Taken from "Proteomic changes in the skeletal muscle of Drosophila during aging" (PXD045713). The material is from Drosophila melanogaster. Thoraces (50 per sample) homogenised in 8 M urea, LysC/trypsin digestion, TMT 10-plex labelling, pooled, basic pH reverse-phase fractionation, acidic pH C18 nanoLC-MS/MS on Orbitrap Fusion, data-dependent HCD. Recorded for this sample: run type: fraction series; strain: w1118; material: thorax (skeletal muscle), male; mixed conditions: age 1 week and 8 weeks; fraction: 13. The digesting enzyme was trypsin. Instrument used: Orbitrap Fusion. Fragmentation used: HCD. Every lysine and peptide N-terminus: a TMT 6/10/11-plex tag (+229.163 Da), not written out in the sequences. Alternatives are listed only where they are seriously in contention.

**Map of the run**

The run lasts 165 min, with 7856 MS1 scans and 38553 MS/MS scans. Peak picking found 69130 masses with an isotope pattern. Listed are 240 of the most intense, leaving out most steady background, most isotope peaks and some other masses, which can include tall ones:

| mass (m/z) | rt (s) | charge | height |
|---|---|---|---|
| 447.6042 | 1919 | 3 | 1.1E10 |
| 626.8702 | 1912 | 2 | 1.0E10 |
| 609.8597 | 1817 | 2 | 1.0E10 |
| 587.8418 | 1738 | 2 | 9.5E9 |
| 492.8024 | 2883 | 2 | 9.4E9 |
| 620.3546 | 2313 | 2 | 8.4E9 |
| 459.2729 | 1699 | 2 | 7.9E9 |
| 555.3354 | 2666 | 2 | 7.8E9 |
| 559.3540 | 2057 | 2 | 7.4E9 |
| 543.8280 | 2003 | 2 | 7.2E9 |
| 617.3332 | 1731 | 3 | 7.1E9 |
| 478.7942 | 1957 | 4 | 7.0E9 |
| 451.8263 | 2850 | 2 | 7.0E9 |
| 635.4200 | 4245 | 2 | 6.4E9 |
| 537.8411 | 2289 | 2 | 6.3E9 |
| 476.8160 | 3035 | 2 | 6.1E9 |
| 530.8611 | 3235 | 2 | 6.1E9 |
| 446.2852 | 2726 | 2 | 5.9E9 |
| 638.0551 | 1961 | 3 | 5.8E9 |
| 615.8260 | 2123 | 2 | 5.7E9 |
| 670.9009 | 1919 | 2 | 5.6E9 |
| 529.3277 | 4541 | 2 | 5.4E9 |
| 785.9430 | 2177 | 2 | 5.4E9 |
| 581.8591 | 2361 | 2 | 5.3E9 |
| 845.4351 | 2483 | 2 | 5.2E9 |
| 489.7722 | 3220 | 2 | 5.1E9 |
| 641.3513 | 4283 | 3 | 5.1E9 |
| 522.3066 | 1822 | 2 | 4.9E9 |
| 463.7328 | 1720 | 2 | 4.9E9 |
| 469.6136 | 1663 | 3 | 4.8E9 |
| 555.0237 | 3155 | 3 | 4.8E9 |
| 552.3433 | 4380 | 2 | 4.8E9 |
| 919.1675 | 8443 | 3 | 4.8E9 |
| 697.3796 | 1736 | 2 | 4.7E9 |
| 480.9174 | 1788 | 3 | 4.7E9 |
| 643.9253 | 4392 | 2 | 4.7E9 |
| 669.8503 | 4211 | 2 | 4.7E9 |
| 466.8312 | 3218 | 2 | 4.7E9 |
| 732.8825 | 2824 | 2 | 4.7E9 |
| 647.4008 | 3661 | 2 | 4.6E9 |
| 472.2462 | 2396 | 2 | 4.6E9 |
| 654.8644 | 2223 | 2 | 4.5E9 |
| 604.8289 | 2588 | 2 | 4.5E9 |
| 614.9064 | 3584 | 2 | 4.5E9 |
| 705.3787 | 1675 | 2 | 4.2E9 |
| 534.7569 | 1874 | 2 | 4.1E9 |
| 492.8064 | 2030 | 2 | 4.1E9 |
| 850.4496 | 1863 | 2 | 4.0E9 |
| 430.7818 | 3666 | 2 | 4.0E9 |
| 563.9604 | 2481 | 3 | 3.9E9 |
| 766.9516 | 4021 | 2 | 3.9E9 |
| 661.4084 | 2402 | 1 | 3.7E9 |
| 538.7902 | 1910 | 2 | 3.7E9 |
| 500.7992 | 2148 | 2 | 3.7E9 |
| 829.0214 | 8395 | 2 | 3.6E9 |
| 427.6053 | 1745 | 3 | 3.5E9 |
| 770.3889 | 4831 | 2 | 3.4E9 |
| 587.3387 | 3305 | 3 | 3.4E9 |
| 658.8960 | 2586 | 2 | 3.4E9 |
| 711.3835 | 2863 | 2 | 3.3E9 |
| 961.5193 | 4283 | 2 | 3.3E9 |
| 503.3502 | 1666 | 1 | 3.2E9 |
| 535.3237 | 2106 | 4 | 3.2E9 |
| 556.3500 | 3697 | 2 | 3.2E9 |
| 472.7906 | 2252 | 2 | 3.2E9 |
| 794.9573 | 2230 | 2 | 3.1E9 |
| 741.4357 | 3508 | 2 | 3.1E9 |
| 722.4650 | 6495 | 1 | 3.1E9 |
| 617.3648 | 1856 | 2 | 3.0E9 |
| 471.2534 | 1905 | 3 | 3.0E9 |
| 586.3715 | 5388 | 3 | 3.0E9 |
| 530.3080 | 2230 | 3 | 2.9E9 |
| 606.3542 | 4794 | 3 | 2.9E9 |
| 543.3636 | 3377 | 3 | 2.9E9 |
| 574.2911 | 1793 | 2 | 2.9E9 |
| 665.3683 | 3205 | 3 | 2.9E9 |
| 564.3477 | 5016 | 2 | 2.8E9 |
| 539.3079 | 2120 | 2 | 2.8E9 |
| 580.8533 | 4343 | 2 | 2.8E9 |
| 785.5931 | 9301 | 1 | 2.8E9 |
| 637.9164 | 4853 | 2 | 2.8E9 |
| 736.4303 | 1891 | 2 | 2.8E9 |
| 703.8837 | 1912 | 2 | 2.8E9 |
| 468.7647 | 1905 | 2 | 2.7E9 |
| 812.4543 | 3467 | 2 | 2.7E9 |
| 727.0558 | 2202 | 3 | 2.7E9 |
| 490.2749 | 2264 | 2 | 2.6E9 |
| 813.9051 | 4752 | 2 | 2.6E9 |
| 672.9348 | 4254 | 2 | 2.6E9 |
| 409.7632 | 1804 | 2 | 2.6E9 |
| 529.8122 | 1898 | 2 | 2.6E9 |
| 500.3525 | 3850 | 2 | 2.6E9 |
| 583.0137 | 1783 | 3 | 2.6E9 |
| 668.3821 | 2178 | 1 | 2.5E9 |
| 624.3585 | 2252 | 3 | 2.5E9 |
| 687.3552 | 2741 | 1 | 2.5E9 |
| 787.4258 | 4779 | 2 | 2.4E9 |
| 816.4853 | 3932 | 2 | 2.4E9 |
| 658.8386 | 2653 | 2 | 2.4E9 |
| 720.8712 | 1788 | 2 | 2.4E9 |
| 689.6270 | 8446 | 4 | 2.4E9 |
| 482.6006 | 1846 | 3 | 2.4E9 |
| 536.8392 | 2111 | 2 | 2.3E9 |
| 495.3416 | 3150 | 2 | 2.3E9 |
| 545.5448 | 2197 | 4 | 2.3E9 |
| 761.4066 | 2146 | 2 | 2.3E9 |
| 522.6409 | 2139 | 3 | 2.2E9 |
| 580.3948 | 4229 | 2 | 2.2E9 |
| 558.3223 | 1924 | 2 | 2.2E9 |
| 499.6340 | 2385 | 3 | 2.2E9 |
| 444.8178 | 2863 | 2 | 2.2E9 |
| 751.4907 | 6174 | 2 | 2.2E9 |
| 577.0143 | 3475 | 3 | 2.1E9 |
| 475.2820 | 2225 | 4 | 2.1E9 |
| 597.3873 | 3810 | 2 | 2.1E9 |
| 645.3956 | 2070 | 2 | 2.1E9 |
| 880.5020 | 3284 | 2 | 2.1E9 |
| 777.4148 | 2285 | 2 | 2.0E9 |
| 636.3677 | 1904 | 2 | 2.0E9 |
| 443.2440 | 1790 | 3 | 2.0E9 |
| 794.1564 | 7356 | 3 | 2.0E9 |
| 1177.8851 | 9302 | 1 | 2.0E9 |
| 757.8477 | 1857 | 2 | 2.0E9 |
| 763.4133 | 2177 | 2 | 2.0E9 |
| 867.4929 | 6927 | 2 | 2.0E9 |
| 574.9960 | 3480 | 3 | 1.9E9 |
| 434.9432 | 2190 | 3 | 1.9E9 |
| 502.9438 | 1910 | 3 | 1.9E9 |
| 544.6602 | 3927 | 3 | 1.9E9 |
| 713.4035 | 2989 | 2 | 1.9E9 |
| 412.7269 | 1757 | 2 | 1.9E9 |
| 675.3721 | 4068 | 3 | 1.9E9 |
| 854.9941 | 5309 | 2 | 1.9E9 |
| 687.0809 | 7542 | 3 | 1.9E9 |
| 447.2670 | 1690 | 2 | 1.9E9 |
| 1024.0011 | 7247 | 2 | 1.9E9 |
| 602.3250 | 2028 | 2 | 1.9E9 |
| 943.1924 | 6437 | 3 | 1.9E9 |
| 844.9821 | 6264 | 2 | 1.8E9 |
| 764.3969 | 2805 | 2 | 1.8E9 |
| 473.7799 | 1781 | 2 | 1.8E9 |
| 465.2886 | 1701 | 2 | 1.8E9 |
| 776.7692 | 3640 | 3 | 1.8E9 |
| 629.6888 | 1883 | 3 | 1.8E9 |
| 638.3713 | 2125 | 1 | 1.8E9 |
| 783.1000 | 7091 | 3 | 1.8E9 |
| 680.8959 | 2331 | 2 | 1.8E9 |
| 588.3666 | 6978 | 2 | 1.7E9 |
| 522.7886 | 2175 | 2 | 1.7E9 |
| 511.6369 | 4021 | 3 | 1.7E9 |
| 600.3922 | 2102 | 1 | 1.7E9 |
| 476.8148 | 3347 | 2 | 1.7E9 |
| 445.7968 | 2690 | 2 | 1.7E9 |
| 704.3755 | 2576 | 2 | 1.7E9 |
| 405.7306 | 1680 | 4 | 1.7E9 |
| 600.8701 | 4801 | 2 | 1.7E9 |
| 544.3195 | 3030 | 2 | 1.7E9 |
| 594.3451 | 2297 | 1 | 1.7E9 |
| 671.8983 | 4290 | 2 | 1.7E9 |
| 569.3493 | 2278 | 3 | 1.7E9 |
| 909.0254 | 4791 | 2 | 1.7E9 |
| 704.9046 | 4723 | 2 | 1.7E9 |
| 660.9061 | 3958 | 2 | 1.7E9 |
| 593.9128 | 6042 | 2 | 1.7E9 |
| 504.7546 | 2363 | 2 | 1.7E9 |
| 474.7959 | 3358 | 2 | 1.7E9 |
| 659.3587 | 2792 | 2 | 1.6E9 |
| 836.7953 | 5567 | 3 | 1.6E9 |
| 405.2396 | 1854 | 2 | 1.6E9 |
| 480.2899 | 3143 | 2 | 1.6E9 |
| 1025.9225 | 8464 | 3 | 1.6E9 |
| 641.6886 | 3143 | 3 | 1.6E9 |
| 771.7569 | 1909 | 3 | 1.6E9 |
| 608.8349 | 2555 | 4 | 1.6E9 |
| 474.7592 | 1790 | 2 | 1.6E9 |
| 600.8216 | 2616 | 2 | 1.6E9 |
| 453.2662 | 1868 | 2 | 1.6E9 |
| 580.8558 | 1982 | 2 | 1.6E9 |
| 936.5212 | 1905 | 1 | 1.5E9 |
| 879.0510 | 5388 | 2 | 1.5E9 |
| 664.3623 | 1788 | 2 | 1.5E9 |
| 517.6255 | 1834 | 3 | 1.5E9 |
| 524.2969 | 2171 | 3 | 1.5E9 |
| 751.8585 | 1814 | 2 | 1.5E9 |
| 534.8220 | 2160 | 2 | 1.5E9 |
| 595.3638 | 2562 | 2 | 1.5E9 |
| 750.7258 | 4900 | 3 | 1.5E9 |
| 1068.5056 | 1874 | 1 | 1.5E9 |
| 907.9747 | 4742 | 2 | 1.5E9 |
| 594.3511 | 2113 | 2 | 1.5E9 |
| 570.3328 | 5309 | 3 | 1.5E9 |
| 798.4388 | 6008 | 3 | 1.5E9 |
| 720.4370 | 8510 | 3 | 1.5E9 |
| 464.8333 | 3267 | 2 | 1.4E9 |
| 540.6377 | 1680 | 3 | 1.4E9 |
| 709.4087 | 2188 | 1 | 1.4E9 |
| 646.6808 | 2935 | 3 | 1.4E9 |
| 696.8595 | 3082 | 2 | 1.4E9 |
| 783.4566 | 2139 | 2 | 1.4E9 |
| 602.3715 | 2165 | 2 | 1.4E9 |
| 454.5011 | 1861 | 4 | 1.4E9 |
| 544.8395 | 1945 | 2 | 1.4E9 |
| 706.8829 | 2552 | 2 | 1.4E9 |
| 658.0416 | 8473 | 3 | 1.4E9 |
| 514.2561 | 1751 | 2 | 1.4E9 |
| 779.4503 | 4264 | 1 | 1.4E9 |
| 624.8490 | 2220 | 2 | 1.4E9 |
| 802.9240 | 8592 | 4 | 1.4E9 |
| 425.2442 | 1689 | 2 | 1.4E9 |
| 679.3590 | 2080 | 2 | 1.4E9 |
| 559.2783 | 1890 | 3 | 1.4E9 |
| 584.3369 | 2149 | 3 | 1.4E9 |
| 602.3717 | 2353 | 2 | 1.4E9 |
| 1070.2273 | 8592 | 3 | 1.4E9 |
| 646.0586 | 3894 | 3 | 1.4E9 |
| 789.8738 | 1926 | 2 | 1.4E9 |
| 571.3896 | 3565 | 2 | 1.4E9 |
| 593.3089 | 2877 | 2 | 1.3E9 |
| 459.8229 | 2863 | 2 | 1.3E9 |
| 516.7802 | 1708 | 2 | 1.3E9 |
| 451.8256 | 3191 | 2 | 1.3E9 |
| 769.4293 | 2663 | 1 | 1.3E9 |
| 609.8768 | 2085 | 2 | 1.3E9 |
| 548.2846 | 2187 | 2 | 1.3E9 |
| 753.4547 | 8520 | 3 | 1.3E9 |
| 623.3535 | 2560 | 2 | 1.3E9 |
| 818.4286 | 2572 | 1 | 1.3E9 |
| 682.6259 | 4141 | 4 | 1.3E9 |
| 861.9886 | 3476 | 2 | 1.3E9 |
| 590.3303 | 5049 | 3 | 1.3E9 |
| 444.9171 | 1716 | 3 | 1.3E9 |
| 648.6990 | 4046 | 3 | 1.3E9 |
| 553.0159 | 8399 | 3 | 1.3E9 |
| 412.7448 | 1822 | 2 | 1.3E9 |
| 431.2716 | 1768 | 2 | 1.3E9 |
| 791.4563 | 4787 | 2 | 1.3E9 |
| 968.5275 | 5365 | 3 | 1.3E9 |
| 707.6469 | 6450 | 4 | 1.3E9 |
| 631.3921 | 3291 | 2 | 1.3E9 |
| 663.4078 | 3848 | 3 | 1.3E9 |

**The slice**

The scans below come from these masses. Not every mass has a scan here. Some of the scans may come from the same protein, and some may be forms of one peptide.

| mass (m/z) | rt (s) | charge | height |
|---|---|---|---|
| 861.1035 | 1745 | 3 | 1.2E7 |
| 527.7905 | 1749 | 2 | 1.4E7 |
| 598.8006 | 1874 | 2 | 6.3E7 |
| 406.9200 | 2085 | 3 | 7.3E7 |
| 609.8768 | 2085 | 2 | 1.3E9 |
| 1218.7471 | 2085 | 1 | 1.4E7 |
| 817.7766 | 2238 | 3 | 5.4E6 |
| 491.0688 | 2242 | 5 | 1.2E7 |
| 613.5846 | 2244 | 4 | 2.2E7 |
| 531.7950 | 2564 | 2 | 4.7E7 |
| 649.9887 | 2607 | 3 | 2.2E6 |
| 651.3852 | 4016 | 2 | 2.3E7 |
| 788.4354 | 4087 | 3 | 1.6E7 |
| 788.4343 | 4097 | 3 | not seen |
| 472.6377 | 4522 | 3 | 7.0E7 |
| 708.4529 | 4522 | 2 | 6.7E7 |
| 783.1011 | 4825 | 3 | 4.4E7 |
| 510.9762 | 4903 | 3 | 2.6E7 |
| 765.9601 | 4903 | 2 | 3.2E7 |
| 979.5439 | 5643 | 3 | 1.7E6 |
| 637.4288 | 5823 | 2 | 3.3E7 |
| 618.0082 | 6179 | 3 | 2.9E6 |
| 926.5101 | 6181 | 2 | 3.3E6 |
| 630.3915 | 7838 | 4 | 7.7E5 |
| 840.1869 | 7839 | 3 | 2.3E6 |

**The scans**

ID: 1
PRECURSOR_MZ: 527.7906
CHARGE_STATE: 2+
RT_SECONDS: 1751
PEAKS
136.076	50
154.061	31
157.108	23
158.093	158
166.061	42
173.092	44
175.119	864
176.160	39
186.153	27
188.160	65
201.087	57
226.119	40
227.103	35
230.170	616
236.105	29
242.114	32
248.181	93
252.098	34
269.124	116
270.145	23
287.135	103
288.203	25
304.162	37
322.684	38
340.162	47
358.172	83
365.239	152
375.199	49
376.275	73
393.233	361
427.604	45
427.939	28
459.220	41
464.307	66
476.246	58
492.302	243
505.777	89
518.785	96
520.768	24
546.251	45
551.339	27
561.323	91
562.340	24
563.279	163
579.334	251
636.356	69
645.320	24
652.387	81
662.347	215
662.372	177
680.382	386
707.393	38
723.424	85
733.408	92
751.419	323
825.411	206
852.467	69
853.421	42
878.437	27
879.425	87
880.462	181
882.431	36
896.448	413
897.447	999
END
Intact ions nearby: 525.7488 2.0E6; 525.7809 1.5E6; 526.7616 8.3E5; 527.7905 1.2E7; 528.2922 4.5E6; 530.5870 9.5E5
Marked peaks: 175.119 [y1], 304.162 [y2], 375.199 [y3], 476.246 [y4], 563.279 [y5], 662.347 [y6], 393.233 [b1], 492.302 [b2], 579.334 [b3], 680.382 [b4], 751.419 [b5], 880.462 [b6], 157.108 [y1-H2O], 158.093 [y1-NH3], 287.135 [y2-NH3], 358.172 [y3-NH3], 459.220 [y4-NH3], 546.251 [y5-NH3], 645.320 [y6-NH3], 561.323 [b3-H2O], 662.372 [b4-H2O], 733.408 [b5-H2O], 365.239 [a1], 464.307 [a2], 551.339 [a3], 652.387 [a4], 723.424 [a5], 852.467 [a6], 518.785 [prec-H2O^2], 173.092 [TA internal], 201.087 [AE internal], 136.076 [imm Y], 230.170 [whole tag]
Proposed peptides:
1. YVSTAER [99%]
From: Cathepsin F (CtsF, Q9VN93)

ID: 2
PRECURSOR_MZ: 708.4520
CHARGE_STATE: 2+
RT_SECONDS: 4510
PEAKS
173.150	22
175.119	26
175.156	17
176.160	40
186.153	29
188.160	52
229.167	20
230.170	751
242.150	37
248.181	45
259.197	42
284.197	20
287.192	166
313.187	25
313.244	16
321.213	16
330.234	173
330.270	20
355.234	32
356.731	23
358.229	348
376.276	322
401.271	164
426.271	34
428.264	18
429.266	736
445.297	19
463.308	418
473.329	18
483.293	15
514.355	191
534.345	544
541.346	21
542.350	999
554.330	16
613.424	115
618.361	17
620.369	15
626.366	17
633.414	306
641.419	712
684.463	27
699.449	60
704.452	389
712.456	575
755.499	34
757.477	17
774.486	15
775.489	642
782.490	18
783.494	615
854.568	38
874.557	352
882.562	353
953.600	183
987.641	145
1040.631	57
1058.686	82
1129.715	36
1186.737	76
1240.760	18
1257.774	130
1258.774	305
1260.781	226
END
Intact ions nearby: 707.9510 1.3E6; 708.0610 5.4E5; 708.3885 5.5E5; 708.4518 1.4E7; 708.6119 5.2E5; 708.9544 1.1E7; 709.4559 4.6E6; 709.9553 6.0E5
Marked peaks: 376.276 [y1], 463.308 [y2], 534.345 [y3], 633.414 [y4], 704.452 [y5], 775.489 [y6], 874.557 [y7], 987.641 [y8], 1058.686 [y9], 1129.715 [y10], 287.192 [b1], 358.229 [b2], 429.266 [b3], 542.350 [b4], 641.419 [b5], 712.456 [b6], 783.494 [b7], 882.562 [b8], 953.600 [b9], 1040.631 [b10], 445.297 [y2-H2O], 757.477 [y6-H2O], 259.197 [a1], 330.234 [a2], 401.271 [a3], 514.355 [a4], 613.424 [a5], 684.463 [a6], 755.499 [a7], 854.568 [a8], 699.449 [prec-H2O^2], 242.150 [VAA internal], 284.197 [ALV internal], 313.187 [AAVA internal], 355.234 [AALV internal], 230.170 [whole tag]
Proposed peptides:
1. GAALVAAVASK [99%]
From: Phosphotransferase (Hex-C, Q9GTU5)

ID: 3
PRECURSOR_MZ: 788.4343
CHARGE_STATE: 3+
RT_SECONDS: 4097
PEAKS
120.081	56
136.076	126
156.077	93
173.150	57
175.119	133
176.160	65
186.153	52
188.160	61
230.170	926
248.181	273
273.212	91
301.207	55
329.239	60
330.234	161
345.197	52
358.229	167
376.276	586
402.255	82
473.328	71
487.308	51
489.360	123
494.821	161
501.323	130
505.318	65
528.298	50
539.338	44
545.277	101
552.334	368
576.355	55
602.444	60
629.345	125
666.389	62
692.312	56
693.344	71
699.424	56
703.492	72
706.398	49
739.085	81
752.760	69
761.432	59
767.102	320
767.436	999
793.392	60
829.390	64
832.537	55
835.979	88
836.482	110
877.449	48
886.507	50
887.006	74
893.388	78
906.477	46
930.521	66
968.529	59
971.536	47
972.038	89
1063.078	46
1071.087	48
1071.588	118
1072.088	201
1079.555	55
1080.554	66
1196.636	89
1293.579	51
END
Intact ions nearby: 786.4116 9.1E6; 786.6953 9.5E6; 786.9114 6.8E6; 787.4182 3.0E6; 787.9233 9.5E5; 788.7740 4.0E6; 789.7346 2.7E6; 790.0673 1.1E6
Marked peaks: 376.276 [y1], 489.360 [y2], 602.444 [y3], 703.492 [y4], 832.537 [y5], 494.821 [y6^2], 552.334 [y7^2], 666.389 [y9^2], 835.979 [y12^2], 886.507 [y13^2], 358.229 [b1], 693.344 [b4], 528.298 [b3-CH4SO], 629.345 [b4-CH4SO], 968.529 [b7-CH4SO], 1196.636 [b9-CH4SO], 330.234 [a1], 767.102 [prec-CH4SO^3], 230.170 [whole tag], 836.482 [y12^2 13C], 887.006 [y13^2 13C]
Proposed peptides:
1. QM[Oxidation]STPIELDDRETLIK [99%]
From: T-complex protein 1 subunit delta (CCT4, Q9VK69)

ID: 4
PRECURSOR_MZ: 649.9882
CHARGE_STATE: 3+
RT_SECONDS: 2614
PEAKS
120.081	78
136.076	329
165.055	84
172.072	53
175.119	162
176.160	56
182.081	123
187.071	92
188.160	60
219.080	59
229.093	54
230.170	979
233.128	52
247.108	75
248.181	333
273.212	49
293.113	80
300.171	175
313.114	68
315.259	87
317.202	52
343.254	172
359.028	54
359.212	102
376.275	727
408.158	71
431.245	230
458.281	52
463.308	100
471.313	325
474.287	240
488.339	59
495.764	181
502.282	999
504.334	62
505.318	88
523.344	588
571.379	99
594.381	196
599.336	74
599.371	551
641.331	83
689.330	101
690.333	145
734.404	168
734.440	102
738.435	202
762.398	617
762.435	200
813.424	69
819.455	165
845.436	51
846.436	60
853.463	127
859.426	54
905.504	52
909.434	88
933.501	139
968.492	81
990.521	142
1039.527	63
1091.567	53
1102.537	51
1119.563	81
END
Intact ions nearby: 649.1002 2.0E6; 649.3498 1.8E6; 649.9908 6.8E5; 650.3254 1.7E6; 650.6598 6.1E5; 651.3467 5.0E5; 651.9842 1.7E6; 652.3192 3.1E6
Marked peaks: 376.275 [y1], 523.344 [y2], 594.381 [y3], 738.435 [y5], 853.463 [y6], 968.492 [y7], 1039.527 [y8], 317.202 [b1], 431.245 [b2], 502.282 [b3], 599.336 [b4], 762.398 [b5], 909.434 [b6], 845.436 [b6-CH4SO], 474.287 [a3], 734.404 [a5], 187.071 [AD internal], 219.080 [M[Oxidation]A internal], 408.158 [PYM[Oxidation] internal], 120.081 [imm F], 136.076 [imm Y], 230.170 [whole tag]
Proposed peptides:
1. SNAPYM[Oxidation]ADDSGAFK [99%]
From: MIP35857p1 (CG4646-RA, I3VPX9)

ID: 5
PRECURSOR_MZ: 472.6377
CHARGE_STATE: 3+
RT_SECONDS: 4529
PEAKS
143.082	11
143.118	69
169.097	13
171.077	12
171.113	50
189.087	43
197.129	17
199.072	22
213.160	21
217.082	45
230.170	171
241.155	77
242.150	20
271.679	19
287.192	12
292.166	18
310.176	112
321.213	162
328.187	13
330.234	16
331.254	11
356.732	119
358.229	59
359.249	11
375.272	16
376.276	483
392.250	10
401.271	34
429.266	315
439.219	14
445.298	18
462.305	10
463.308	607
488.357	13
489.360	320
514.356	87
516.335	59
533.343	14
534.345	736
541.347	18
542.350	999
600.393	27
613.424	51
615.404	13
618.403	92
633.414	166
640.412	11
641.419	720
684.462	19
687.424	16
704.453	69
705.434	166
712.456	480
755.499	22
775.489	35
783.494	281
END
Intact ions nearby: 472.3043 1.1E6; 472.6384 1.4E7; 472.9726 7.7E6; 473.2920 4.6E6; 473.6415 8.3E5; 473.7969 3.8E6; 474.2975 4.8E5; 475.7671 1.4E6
Same neutral mass as scan 2, in a different charge state and at about the same time. Recurring here: that scan's b6, b7, y1, y2, y3, y4, y5 and y6.
Marked peaks: 376.276 [y1], 463.308 [y2], 534.345 [y3], 633.414 [y4], 704.453 [y5], 775.489 [y6], 287.192 [b1], 358.229 [b2], 429.266 [b3], 542.350 [b4], 641.419 [b5], 712.456 [b6], 783.494 [b7], 359.249 [y1-NH3], 445.298 [y2-H2O], 516.335 [y3-H2O], 615.404 [y4-H2O], 687.424 [y5-NH3], 330.234 [a2], 401.271 [a3], 514.356 [a4], 613.424 [a5], 684.462 [a6], 755.499 [a7], 143.082 [AA internal], 143.118 [VA-CO internal], 171.113 [VA internal], 213.160 [LV internal], 242.150 [VAA internal], 230.170 [whole tag]
Proposed peptides:
1. GAALVAAVASK [99%]
From: Phosphotransferase (Hex-C, Q9GTU5)

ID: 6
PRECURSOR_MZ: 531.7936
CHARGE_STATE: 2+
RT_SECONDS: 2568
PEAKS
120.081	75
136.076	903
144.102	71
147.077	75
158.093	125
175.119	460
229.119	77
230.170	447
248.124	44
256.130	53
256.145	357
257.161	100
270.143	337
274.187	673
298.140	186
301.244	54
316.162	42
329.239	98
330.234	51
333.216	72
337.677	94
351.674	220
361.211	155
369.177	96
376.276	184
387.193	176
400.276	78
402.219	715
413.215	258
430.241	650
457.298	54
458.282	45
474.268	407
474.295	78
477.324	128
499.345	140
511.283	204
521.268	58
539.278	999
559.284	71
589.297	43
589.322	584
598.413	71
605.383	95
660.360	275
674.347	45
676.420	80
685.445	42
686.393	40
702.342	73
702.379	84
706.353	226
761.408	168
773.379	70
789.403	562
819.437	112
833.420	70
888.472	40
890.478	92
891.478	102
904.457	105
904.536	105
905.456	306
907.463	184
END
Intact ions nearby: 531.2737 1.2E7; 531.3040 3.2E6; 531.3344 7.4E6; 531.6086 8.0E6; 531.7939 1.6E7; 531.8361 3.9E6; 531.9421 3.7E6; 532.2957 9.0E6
Marked peaks: 175.119 [y1], 274.187 [y2], 474.268 [y4], 589.297 [y5], 702.379 [y6], 361.211 [b1], 474.295 [b2], 589.322 [b3], 660.360 [b4], 789.403 [b5], 888.472 [b6], 158.093 [y1-NH3], 257.161 [y2-NH3], 333.216 [a1], 761.408 [a5], 230.170 [whole tag]
Proposed peptides:
1. MLDAEVR [99%]
From: Phosphotransferase (Hex-C, Q9GTU5)

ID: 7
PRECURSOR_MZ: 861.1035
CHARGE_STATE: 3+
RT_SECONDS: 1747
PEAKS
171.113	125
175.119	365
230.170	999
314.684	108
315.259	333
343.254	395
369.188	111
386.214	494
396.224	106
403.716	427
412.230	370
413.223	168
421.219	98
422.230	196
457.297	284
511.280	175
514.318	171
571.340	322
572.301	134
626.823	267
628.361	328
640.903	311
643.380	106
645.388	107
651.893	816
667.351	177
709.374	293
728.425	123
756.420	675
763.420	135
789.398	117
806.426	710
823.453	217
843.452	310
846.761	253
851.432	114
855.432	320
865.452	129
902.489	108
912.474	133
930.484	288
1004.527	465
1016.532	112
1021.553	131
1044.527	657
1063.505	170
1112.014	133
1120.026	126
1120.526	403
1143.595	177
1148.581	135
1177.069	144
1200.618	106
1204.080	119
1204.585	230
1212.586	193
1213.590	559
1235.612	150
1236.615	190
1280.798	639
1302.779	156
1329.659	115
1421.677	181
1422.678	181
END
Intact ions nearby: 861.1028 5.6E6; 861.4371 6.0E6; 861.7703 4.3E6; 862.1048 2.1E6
Marked peaks: 175.119 [y1], 386.214 [y3], 823.453 [y7], 412.230 [y7^2], 1021.553 [y9], 511.280 [y9^2], 626.823 [y12^2], 1120.026 [y23^2], 343.254 [b1], 457.297 [b2], 514.318 [b3], 571.340 [b4], 628.361 [b5], 756.420 [b6], 843.452 [b7], 930.484 [b8], 1044.527 [b9], 1143.595 [b10], 1200.618 [b11], 1329.659 [b12], 369.188 [y3-NH3], 709.374 [y6-NH3], 806.426 [y7-NH3], 403.716 [y7-NH3^2], 1004.527 [y9-NH3], 1148.581 [y11-NH3], 1235.612 [y12-NH3], 1421.677 [y14-NH3], 912.474 [b8-H2O], 315.259 [a1], 728.425 [a6], 902.489 [a8], 1016.532 [a9], 855.432 [prec-NH3^3], 230.170 [whole tag], 1236.615 [y12-NH3 13C], 1422.678 [y14-NH3 13C]
Proposed peptides:
1. LNGGGQSSNVGESGSPTPPSRPNR [99%]
From: FI17814p1 (plx, E1JJ52)

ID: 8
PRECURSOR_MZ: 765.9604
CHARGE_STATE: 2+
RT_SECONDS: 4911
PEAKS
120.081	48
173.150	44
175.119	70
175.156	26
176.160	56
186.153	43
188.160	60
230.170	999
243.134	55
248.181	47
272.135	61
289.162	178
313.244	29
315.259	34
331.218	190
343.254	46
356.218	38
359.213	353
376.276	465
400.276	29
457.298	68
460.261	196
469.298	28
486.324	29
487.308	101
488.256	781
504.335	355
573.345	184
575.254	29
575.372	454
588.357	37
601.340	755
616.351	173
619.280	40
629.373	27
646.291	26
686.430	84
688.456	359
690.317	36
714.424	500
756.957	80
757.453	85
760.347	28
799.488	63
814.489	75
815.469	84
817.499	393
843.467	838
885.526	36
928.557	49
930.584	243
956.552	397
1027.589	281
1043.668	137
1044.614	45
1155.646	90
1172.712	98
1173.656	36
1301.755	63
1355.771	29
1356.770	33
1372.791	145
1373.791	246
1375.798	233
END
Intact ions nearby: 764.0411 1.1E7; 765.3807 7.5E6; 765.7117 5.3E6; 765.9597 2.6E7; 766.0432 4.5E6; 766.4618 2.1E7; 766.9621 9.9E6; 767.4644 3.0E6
Marked peaks: 376.276 [y1], 504.335 [y2], 575.372 [y3], 688.456 [y4], 817.499 [y5], 930.584 [y6], 1043.668 [y7], 1172.712 [y8], 359.213 [b1], 488.256 [b2], 601.340 [b3], 714.424 [b4], 843.467 [b5], 956.552 [b6], 1027.589 [b7], 1155.646 [b8], 486.324 [y2-H2O], 487.308 [y2-NH3], 799.488 [y5-H2O], 331.218 [a1], 460.261 [a2], 573.345 [a3], 686.430 [a4], 815.469 [a5], 928.557 [a6], 756.957 [prec-H2O^2], 757.453 [prec-NH3^2], 243.134 [EL internal], 356.218 [ELI internal], 230.170 [whole tag]
Proposed peptides:
1. EELIELAQK [99%]
From: Short-chain dehydrogenase/reductase 3 (Ldsdh1, Q8SWZ9)

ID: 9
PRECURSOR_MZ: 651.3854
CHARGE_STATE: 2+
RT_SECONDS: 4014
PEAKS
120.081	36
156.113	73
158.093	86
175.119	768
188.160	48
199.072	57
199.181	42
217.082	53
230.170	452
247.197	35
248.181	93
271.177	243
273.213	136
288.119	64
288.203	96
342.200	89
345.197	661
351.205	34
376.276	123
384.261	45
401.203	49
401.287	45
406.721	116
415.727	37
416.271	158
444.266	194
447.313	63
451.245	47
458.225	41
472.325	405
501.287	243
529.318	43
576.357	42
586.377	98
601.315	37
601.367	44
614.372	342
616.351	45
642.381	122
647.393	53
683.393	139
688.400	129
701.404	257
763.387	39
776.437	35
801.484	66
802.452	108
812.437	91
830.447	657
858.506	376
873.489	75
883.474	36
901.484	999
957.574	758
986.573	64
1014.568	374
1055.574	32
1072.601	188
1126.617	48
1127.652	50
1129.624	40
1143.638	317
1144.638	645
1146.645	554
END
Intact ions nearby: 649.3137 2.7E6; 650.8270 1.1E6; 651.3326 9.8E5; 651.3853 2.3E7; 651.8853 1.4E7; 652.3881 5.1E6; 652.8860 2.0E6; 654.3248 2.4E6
Marked peaks: 175.119 [y1], 288.203 [y2], 401.287 [y3], 472.325 [y4], 601.367 [y5], 688.400 [y6], 801.484 [y7], 858.506 [y8], 957.574 [y9], 345.197 [b1], 444.266 [b2], 501.287 [b3], 614.372 [b4], 701.404 [b5], 830.447 [b6], 901.484 [b7], 1014.568 [b8], 1127.652 [b9], 158.093 [y1-NH3], 271.177 [y2-NH3], 384.261 [y3-NH3], 683.393 [b5-H2O], 812.437 [b6-H2O], 883.474 [b7-H2O], 416.271 [a2], 586.377 [a4], 802.452 [a6], 873.489 [a7], 986.573 [a8], 642.381 [prec-H2O^2], 199.072 [SE-H2O internal], 217.082 [SE internal], 288.119 [SEA internal], 401.203 [LSEA internal], 230.170 [whole tag]
Proposed peptides:
1. DVGLSEAIIR [99%]
From: Vacuolar fusion protein CCZ1 homolog (Ccz1, Q9VZL5)

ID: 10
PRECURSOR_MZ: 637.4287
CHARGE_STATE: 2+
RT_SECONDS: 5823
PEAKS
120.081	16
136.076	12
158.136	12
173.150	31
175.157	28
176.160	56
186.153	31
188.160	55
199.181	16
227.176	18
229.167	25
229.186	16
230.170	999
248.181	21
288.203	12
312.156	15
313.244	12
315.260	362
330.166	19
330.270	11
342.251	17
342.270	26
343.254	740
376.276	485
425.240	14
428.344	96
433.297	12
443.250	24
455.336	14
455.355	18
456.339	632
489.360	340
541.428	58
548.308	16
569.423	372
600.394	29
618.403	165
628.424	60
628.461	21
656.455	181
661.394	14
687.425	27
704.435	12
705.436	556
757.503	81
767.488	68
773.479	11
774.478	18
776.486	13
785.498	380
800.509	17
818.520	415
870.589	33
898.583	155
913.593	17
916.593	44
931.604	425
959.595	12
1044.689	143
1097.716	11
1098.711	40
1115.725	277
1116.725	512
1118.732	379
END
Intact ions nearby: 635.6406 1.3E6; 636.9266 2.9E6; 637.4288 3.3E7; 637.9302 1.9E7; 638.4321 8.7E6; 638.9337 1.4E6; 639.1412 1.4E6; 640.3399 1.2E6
Marked peaks: 376.276 [y1], 489.360 [y2], 618.403 [y3], 705.436 [y4], 818.520 [y5], 931.604 [y6], 343.254 [b1], 456.339 [b2], 569.423 [b3], 656.455 [b4], 785.498 [b5], 898.583 [b6], 600.394 [y3-H2O], 687.425 [y4-H2O], 800.509 [y5-H2O], 913.593 [y6-H2O], 767.488 [b5-H2O], 315.260 [a1], 428.344 [a2], 541.428 [a3], 628.461 [a4], 757.503 [a5], 870.589 [a6], 628.424 [prec-H2O^2], 199.181 [LL-CO internal], 227.176 [LL internal], 312.156 [LSE-H2O internal], 330.166 [LSE internal], 443.250 [LLSE internal], 230.170 [whole tag]
Proposed peptides:
1. LLLSEIK [75%]
2. LLISEIK [20%]
The I/L forms fit the peaks equally well.
From: Kinesin-like protein (Klp31E, Q9NGN7)

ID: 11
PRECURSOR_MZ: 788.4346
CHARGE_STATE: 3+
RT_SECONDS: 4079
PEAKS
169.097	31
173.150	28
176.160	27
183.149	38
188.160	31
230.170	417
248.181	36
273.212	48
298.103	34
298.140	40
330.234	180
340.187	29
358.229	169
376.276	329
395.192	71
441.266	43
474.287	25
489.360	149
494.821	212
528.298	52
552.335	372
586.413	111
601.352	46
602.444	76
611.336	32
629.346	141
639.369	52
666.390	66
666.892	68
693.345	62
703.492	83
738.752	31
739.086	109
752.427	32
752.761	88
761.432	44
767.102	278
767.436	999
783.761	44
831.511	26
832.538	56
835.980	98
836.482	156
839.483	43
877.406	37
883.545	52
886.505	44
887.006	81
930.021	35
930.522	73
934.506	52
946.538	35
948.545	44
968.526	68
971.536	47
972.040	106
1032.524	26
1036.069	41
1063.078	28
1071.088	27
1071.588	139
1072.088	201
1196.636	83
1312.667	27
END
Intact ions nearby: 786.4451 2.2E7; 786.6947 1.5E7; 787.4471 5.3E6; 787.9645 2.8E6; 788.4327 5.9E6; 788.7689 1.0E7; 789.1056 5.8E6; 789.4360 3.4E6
Same precursor as scan 3 and at about the same time. Shared peaks include that scan's y3, y4, y5, y6^2, y7^2, y9^2, y12^2 and y13^2.
Marked peaks: 376.276 [y1], 489.360 [y2], 602.444 [y3], 703.492 [y4], 832.538 [y5], 494.821 [y6^2], 552.335 [y7^2], 666.390 [y9^2], 835.980 [y12^2], 886.505 [y13^2], 930.021 [y14^2], 358.229 [b1], 693.345 [b4], 1032.524 [b7], 441.266 [b2-CH4SO], 528.298 [b3-CH4SO], 629.346 [b4-CH4SO], 839.483 [b6-CH4SO], 968.526 [b7-CH4SO], 1196.636 [b9-CH4SO], 330.234 [a1], 767.102 [prec-CH4SO^3], 340.187 [PIE internal], 230.170 [whole tag], 666.892 [y9^2 13C], 836.482 [y12^2 13C], 887.006 [y13^2 13C], 930.522 [y14^2 13C]
Proposed peptides:
1. QM[Oxidation]STPIELDDRETLIK [99%]
From: T-complex protein 1 subunit delta (CCT4, Q9VK69)

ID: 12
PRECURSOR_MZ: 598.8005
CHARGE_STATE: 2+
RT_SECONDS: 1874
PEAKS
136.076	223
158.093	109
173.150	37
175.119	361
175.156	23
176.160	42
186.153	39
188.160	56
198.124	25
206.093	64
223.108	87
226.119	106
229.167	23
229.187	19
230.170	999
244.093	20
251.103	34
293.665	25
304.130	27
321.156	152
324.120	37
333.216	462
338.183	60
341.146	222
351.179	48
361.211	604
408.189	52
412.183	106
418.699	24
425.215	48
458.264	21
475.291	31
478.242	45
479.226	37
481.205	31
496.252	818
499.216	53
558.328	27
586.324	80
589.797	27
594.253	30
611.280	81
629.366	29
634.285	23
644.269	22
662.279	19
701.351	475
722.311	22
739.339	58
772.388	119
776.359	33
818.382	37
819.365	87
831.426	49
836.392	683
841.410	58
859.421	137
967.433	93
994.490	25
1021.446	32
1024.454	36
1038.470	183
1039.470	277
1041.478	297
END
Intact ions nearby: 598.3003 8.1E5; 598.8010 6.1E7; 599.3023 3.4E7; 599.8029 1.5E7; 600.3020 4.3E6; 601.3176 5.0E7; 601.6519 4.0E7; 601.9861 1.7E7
Marked peaks: 175.119 [y1], 338.183 [y2], 425.215 [y3], 496.252 [y4], 611.280 [y5], 739.339 [y6], 836.392 [y7], 418.699 [y7^2], 361.211 [b1], 458.264 [b2], 586.324 [b3], 701.351 [b4], 772.388 [b5], 859.421 [b6], 158.093 [y1-NH3], 321.156 [y2-NH3], 408.189 [y3-NH3], 478.242 [y4-H2O], 479.226 [y4-NH3], 594.253 [y5-NH3], 722.311 [y6-NH3], 818.382 [y7-H2O], 819.365 [y7-NH3], 841.410 [b6-H2O], 333.216 [a1], 558.328 [a3], 831.426 [a6], 589.797 [prec-H2O^2], 198.124 [PQ-CO internal], 223.108 [SY-CO internal], 226.119 [PQ internal], 244.093 [QD internal], 251.103 [SY internal], 341.146 [PQD internal], 412.183 [PQDA internal], 499.216 [PQDAS internal], 662.279 [PQDASY internal], 136.076 [imm Y], 230.170 [whole tag]
Proposed peptides:
1. MPQDASYR [99%]
From: NADH dehydrogenase (Ubiquinone) 13 kDa B subunit (ND-13B, Q9VTB4)

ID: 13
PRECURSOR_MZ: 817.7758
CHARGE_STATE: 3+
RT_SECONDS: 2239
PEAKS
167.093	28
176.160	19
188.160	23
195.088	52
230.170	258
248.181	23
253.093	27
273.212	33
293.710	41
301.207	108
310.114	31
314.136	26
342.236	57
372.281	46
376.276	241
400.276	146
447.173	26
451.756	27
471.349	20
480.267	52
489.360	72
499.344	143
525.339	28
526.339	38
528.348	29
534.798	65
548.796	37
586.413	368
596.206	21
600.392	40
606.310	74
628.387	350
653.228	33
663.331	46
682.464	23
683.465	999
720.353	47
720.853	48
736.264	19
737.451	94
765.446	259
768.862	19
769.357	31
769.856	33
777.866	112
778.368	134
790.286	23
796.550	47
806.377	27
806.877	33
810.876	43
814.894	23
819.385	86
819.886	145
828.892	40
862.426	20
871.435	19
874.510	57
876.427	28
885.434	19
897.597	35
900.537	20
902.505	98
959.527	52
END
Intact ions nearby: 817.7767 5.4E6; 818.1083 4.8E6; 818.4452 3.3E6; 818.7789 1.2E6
Marked peaks: 376.276 [y1], 489.360 [y2], 586.413 [y3], 293.710 [y3^2], 683.465 [y4], 342.236 [y4^2], 796.550 [y5], 897.597 [y6], 301.207 [b1], 400.276 [b2], 499.344 [b3], 628.387 [b4], 765.446 [b5], 902.505 [b6], 451.756 [b6^2], 959.527 [b7], 480.267 [b7^2], 548.796 [b8^2], 606.310 [b9^2], 663.331 [b10^2], 720.353 [b11^2], 777.866 [b12^2], 768.862 [b12-H2O^2], 769.357 [b12-NH3^2], 819.385 [b13-H2O^2], 876.427 [b14-NH3^2], 273.212 [a1], 372.281 [a2], 471.349 [a3], 600.392 [a4], 737.451 [a5], 874.510 [a6], 167.093 [HG-CO internal], 195.088 [HG internal], 253.093 [HD internal], 310.114 [GHD internal], 447.173 [HGHD internal], 230.170 [whole tag], 720.853 [b11^2 13C], 769.856 [b12-NH3^2 13C], 778.368 [b12^2 13C], 819.886 [b13-H2O^2 13C]
Proposed peptides:
1. AVVEHHGHDNNDTLPPLK [99%]
From: [Pyruvate dehydrogenase (acetyl-transferring)] kinase, mitochondrial (Pdk, P91622)

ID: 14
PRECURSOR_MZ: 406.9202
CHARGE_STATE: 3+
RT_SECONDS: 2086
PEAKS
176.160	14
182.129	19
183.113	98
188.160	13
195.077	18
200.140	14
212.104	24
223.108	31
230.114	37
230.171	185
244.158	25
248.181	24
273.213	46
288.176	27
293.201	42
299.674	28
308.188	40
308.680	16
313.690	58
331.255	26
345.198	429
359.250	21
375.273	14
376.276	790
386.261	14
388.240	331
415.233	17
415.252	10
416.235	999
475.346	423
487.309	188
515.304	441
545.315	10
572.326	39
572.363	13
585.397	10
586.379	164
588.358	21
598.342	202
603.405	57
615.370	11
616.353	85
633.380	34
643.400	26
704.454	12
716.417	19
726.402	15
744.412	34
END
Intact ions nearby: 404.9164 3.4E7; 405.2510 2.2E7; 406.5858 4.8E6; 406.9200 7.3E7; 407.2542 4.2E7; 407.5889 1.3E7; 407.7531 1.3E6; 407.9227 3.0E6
Marked peaks: 376.276 [y1], 475.346 [y2], 603.405 [y3], 704.454 [y4], 345.198 [b1], 416.235 [b2], 515.304 [b3], 616.353 [b4], 744.412 [b5], 359.250 [y1-NH3], 585.397 [y3-H2O], 586.379 [y3-NH3], 598.342 [b4-H2O], 726.402 [b5-H2O], 388.240 [a2], 487.309 [a3], 588.358 [a4], 716.417 [a5], 212.104 [TQ-H2O internal], 230.114 [TQ internal], 230.171 [whole tag]
Proposed peptides:
1. DAVTQVK [99%]
From: Cathepsin F (CtsF, Q9VN93)

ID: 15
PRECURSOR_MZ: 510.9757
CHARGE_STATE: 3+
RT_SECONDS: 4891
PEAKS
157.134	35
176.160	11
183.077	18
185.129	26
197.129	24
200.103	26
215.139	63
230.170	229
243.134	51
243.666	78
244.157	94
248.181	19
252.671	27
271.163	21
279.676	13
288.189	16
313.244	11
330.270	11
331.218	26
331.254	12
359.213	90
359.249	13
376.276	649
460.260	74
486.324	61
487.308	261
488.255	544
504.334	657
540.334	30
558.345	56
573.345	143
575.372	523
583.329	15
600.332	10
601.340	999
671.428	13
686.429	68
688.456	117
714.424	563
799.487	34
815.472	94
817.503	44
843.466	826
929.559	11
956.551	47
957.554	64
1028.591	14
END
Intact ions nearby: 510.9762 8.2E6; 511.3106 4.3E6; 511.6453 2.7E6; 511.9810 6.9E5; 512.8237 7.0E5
Same neutral mass as scan 8, in a different charge state and at about the same time. Recurring here: scan 8's b4, b5, b6, y1, y2, y3, y4 and y5.
Marked peaks: 376.276 [y1], 504.334 [y2], 252.671 [y2^2], 575.372 [y3], 288.189 [y3^2], 688.456 [y4], 817.503 [y5], 359.213 [b1], 488.255 [b2], 601.340 [b3], 714.424 [b4], 843.466 [b5], 956.551 [b6], 359.249 [y1-NH3], 486.324 [y2-H2O], 487.308 [y2-NH3], 244.157 [y2-NH3^2], 558.345 [y3-NH3], 279.676 [y3-NH3^2], 671.428 [y4-NH3], 799.487 [y5-H2O], 583.329 [b3-H2O], 331.218 [a1], 460.260 [a2], 573.345 [a3], 686.429 [a4], 815.472 [a5], 157.134 [LA-CO internal], 185.129 [LA internal], 200.103 [AQ internal], 215.139 [EL-CO internal], 243.134 [EL internal], 230.170 [whole tag]
Proposed peptides:
1. EELIELAQK [99%]
From: Short-chain dehydrogenase/reductase 3 (Ldsdh1, Q8SWZ9)

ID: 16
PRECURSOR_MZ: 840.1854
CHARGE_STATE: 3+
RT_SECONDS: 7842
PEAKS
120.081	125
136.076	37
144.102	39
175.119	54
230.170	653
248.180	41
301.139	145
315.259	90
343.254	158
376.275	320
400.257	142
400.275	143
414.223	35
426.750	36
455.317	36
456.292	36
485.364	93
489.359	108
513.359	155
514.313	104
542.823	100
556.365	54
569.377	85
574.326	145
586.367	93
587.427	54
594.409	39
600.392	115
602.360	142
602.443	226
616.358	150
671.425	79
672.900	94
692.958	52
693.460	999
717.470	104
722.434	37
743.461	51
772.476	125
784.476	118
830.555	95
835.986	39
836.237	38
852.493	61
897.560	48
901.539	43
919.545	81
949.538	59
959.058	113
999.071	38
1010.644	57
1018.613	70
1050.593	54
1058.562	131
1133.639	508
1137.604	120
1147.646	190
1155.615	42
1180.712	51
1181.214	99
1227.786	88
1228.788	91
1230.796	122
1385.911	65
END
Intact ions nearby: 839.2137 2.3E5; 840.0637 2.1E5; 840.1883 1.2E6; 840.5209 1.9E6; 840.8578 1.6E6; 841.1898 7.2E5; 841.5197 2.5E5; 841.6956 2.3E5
Marked peaks: 376.275 [y1], 489.359 [y2], 602.443 [y3], 717.470 [y4], 830.555 [y5], 594.409 [y6^2], 1385.911 [y8], 693.460 [y8^2], 343.254 [b1], 400.275 [b2], 513.359 [b3], 600.392 [b4], 671.425 [b5], 772.476 [b6], 919.545 [b7], 1018.613 [b8], 1133.639 [b9], 901.539 [b13^2], 959.058 [b14^2], 315.259 [a1], 485.364 [a3], 556.365 [PTK internal], 784.476 [PTKLD internal], 897.560 [PTKLDL internal], 120.081 [imm F], 230.170 [whole tag]
Proposed peptides:
1. LGISATFVDPTKLDLIK [99%]
From: cystathionine gamma-lyase (Cth, O97121)

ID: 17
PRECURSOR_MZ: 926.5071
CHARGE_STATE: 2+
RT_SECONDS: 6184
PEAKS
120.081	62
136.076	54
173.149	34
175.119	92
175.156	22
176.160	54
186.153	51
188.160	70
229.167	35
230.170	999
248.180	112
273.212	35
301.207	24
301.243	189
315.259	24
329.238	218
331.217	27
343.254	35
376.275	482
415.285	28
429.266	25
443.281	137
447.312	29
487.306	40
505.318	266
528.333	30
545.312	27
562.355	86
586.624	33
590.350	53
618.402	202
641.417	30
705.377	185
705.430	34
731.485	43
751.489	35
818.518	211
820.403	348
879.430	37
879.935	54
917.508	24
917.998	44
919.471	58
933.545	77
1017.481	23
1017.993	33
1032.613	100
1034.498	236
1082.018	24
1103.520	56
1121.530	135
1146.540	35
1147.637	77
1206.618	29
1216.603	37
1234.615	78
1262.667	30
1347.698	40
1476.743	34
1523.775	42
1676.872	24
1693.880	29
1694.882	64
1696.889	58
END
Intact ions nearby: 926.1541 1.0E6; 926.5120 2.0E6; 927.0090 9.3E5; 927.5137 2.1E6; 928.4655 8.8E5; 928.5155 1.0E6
Marked peaks: 376.275 [y1], 505.318 [y2], 618.402 [y3], 731.485 [y4], 818.518 [y5], 933.545 [y6], 1032.613 [y7], 1147.637 [y8], 1262.667 [y9], 1523.775 [y11], 329.238 [b1], 443.281 [b2], 590.350 [b3], 705.377 [b4], 820.403 [b5], 919.471 [b6], 1034.498 [b7], 1121.530 [b8], 1234.615 [b9], 1347.698 [b10], 1476.743 [b11], 487.306 [y2-H2O], 1017.481 [b7-NH3], 1103.520 [b8-H2O], 1216.603 [b9-H2O], 301.243 [a1], 415.285 [a2], 562.355 [a3], 1206.618 [a9], 917.508 [prec-H2O^2], 917.998 [prec-NH3^2], 120.081 [imm F], 230.170 [whole tag]
Proposed peptides:
1. VNFDDVDSIIEK [99%]
From: LD24318p (Dmel\CG15514, Q9VAF2)

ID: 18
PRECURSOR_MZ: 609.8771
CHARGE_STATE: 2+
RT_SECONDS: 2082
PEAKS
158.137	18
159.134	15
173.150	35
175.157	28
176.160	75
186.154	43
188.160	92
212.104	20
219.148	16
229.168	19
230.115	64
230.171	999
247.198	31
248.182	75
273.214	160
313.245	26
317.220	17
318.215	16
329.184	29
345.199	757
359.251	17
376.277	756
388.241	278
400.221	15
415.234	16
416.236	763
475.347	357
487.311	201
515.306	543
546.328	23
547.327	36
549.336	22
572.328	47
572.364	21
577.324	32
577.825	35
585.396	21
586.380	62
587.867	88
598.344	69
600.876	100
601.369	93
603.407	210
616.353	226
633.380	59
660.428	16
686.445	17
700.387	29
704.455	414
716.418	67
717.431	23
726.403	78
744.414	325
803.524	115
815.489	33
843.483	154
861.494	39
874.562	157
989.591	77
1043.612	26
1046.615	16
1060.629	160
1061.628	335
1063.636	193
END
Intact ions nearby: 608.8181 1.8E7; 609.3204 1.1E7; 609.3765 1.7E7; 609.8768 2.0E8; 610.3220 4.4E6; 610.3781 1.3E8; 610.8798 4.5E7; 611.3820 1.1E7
Same neutral mass as scan 14, at another charge and at about the same time. Recurring here: that scan's b2, b3, b4, b5, y1, y2, y3 and y4.
Marked peaks: 376.277 [y1], 475.347 [y2], 603.407 [y3], 704.455 [y4], 803.524 [y5], 874.562 [y6], 345.199 [b1], 416.236 [b2], 515.306 [b3], 616.353 [b4], 744.414 [b5], 843.483 [b6], 359.251 [y1-NH3], 585.396 [y3-H2O], 586.380 [y3-NH3], 686.445 [y4-H2O], 598.344 [b4-H2O], 726.403 [b5-H2O], 388.241 [a2], 487.311 [a3], 716.418 [a5], 815.489 [a6], 600.876 [prec-H2O^2], 601.369 [prec-NH3^2], 212.104 [TQ-H2O internal], 230.115 [TQ internal], 329.184 [VTQ internal], 400.221 [AVTQ internal], 230.171 [whole tag]
Proposed peptides:
1. DAVTQVK [99%]
From: Cathepsin F (CtsF, Q9VN93)

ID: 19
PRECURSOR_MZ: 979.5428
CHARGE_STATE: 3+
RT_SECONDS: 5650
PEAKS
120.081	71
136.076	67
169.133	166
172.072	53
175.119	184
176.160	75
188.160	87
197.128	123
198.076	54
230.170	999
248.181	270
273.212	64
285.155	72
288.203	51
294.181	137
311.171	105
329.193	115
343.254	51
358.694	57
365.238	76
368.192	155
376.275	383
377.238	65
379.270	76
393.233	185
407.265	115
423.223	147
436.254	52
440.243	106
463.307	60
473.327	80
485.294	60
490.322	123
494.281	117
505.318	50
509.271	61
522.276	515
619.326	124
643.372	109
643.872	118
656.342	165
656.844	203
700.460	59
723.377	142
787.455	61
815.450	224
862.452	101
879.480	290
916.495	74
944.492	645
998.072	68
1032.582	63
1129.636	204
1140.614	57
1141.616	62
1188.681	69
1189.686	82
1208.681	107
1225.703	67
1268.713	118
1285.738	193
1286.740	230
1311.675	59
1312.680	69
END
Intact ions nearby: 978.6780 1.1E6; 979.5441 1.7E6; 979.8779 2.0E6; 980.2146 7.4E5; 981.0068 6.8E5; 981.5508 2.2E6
Marked peaks: 175.119 [y1], 329.193 [y3], 485.294 [y4], 879.480 [y8], 440.243 [y8^2], 1188.681 [y11], 1285.738 [y12], 643.372 [y12^2], 393.233 [b1], 522.276 [b2], 619.326 [b3], 815.450 [b5], 944.492 [b6], 1140.614 [b8], 1311.675 [b10], 862.452 [y8-NH3], 1268.713 [y12-NH3], 365.238 [a1], 494.281 [a2], 787.455 [a5], 916.495 [a6], 285.155 [NGI internal], 294.181 [PPV internal], 311.171 [PVN internal], 368.192 [PVNG internal], 407.265 [PPVI internal], 423.223 [EPPV internal], 136.076 [imm Y], 230.170 [whole tag], 643.872 [y12^2 13C], 1141.616 [b8 13C], 1189.686 [y11 13C], 1286.740 [y12 13C], 1312.680 [b10 13C]
Proposed peptides:
1. YEPPVEPVNGIVQPPVIPPAERPGR [99%]
From: Homeotic protein female sterile (fs(1)h, P13709)

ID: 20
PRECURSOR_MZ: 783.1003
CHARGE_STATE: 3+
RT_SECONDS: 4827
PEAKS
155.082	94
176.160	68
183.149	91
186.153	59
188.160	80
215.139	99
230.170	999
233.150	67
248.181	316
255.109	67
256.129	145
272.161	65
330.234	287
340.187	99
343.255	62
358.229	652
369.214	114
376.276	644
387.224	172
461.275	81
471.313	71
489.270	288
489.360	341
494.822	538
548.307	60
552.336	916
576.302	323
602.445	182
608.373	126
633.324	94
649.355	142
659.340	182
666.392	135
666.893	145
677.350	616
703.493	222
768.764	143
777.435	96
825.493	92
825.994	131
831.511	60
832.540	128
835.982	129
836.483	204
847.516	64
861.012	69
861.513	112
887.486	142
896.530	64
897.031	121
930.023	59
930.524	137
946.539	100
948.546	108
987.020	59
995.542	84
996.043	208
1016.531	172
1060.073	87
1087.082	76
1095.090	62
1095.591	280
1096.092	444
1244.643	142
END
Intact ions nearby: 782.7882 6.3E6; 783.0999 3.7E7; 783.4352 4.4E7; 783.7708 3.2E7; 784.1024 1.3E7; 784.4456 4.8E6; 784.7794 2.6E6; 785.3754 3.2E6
Against scan 3, this peptide measures about 16.00 Da lighter. The peaks in common include scan 3's y2, y3, y4, y5, y6^2, y7^2, y9^2 and y12^2. Moved by the same mass: scan 3's b4 to 677.350.
Marked peaks: 376.276 [y1], 489.360 [y2], 602.445 [y3], 703.493 [y4], 832.540 [y5], 494.822 [y6^2], 552.336 [y7^2], 666.392 [y9^2], 835.982 [y12^2], 930.023 [y14^2], 995.542 [y15^2], 358.229 [b1], 489.270 [b2], 576.302 [b3], 677.350 [b4], 887.486 [b6], 1016.531 [b7], 1244.643 [b9], 987.020 [y15-NH3^2], 659.340 [b4-H2O], 330.234 [a1], 461.275 [a2], 548.307 [a3], 649.355 [a4], 777.435 [prec-NH3^3], 215.139 [TL internal], 340.187 [PIE internal], 230.170 [whole tag], 666.893 [y9^2 13C], 836.483 [y12^2 13C]
Proposed peptides:
1. QMSTPIELDDRETLIK [99%]
From: T-complex protein 1 subunit delta (CCT4, Q9VK69)

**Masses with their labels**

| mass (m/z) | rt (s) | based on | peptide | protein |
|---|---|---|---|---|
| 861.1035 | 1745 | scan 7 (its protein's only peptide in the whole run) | LNGGGQSSNVGESGSPTPPSRPNR | plx (rests on one peptide) |
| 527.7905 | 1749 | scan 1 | YVSTAER | CtsF |
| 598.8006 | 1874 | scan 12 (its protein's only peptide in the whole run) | MPQDASYR | ND-13B (rests on one peptide) |
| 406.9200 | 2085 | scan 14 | DAVTQVK | CtsF |
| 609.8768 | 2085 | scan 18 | DAVTQVK | CtsF |
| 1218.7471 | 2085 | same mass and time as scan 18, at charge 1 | DAVTQVK | CtsF |
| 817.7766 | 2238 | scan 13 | AVVEHHGHDNNDTLPPLK | Pdk |
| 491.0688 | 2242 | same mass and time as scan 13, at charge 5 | AVVEHHGHDNNDTLPPLK | Pdk |
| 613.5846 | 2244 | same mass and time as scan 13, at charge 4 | AVVEHHGHDNNDTLPPLK | Pdk |
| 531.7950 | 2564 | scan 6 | MLDAEVR | Hex-C |
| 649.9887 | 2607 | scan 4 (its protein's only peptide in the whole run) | SNAPYM[Oxidation]ADDSGAFK | MIP35857p1 (I3VPX9) (rests on one peptide) |
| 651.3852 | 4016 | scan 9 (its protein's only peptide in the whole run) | DVGLSEAIIR | Ccz1 (rests on one peptide) |
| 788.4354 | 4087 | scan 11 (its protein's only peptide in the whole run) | QM[Oxidation]STPIELDDRETLIK | CCT4 (rests on one peptide) |
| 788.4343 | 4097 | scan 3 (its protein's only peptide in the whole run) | QM[Oxidation]STPIELDDRETLIK | CCT4 (rests on one peptide) |
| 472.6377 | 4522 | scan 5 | GAALVAAVASK | Hex-C |
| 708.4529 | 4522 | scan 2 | GAALVAAVASK | Hex-C |
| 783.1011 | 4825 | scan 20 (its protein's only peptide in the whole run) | QMSTPIELDDRETLIK | CCT4 (rests on one peptide) |
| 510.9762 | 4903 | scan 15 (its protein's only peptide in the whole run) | EELIELAQK | Ldsdh1 (rests on one peptide) |
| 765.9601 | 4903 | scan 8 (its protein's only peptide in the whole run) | EELIELAQK | Ldsdh1 (rests on one peptide) |
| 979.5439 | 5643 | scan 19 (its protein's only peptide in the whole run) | YEPPVEPVNGIVQPPVIPPAERPGR | fs(1)h (rests on one peptide) |
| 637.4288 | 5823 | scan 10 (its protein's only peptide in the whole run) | LLLSEIK (I or L uncertain) | Klp31E (rests on one peptide) |
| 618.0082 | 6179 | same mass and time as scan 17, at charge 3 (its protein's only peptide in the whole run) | VNFDDVDSIIEK | LD24318p (Q9VAF2) (rests on one peptide) |
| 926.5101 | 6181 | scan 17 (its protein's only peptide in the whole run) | VNFDDVDSIIEK | LD24318p (Q9VAF2) (rests on one peptide) |
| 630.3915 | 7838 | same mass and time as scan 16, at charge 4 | LGISATFVDPTKLDLIK | Cth |
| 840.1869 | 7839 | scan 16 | LGISATFVDPTKLDLIK | Cth |

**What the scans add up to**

- Scans 1, 14 and 18: 2 peptides of Cathepsin F (CtsF, Q9VN93). These scans cover residues 319-325 and 404-410 of its 614 residues.
- Scans 2, 5 and 6: 2 peptides of Phosphotransferase (Hex-C, Q9GTU5). These scans cover residues 1-7 and 442-452 of its 454 residues.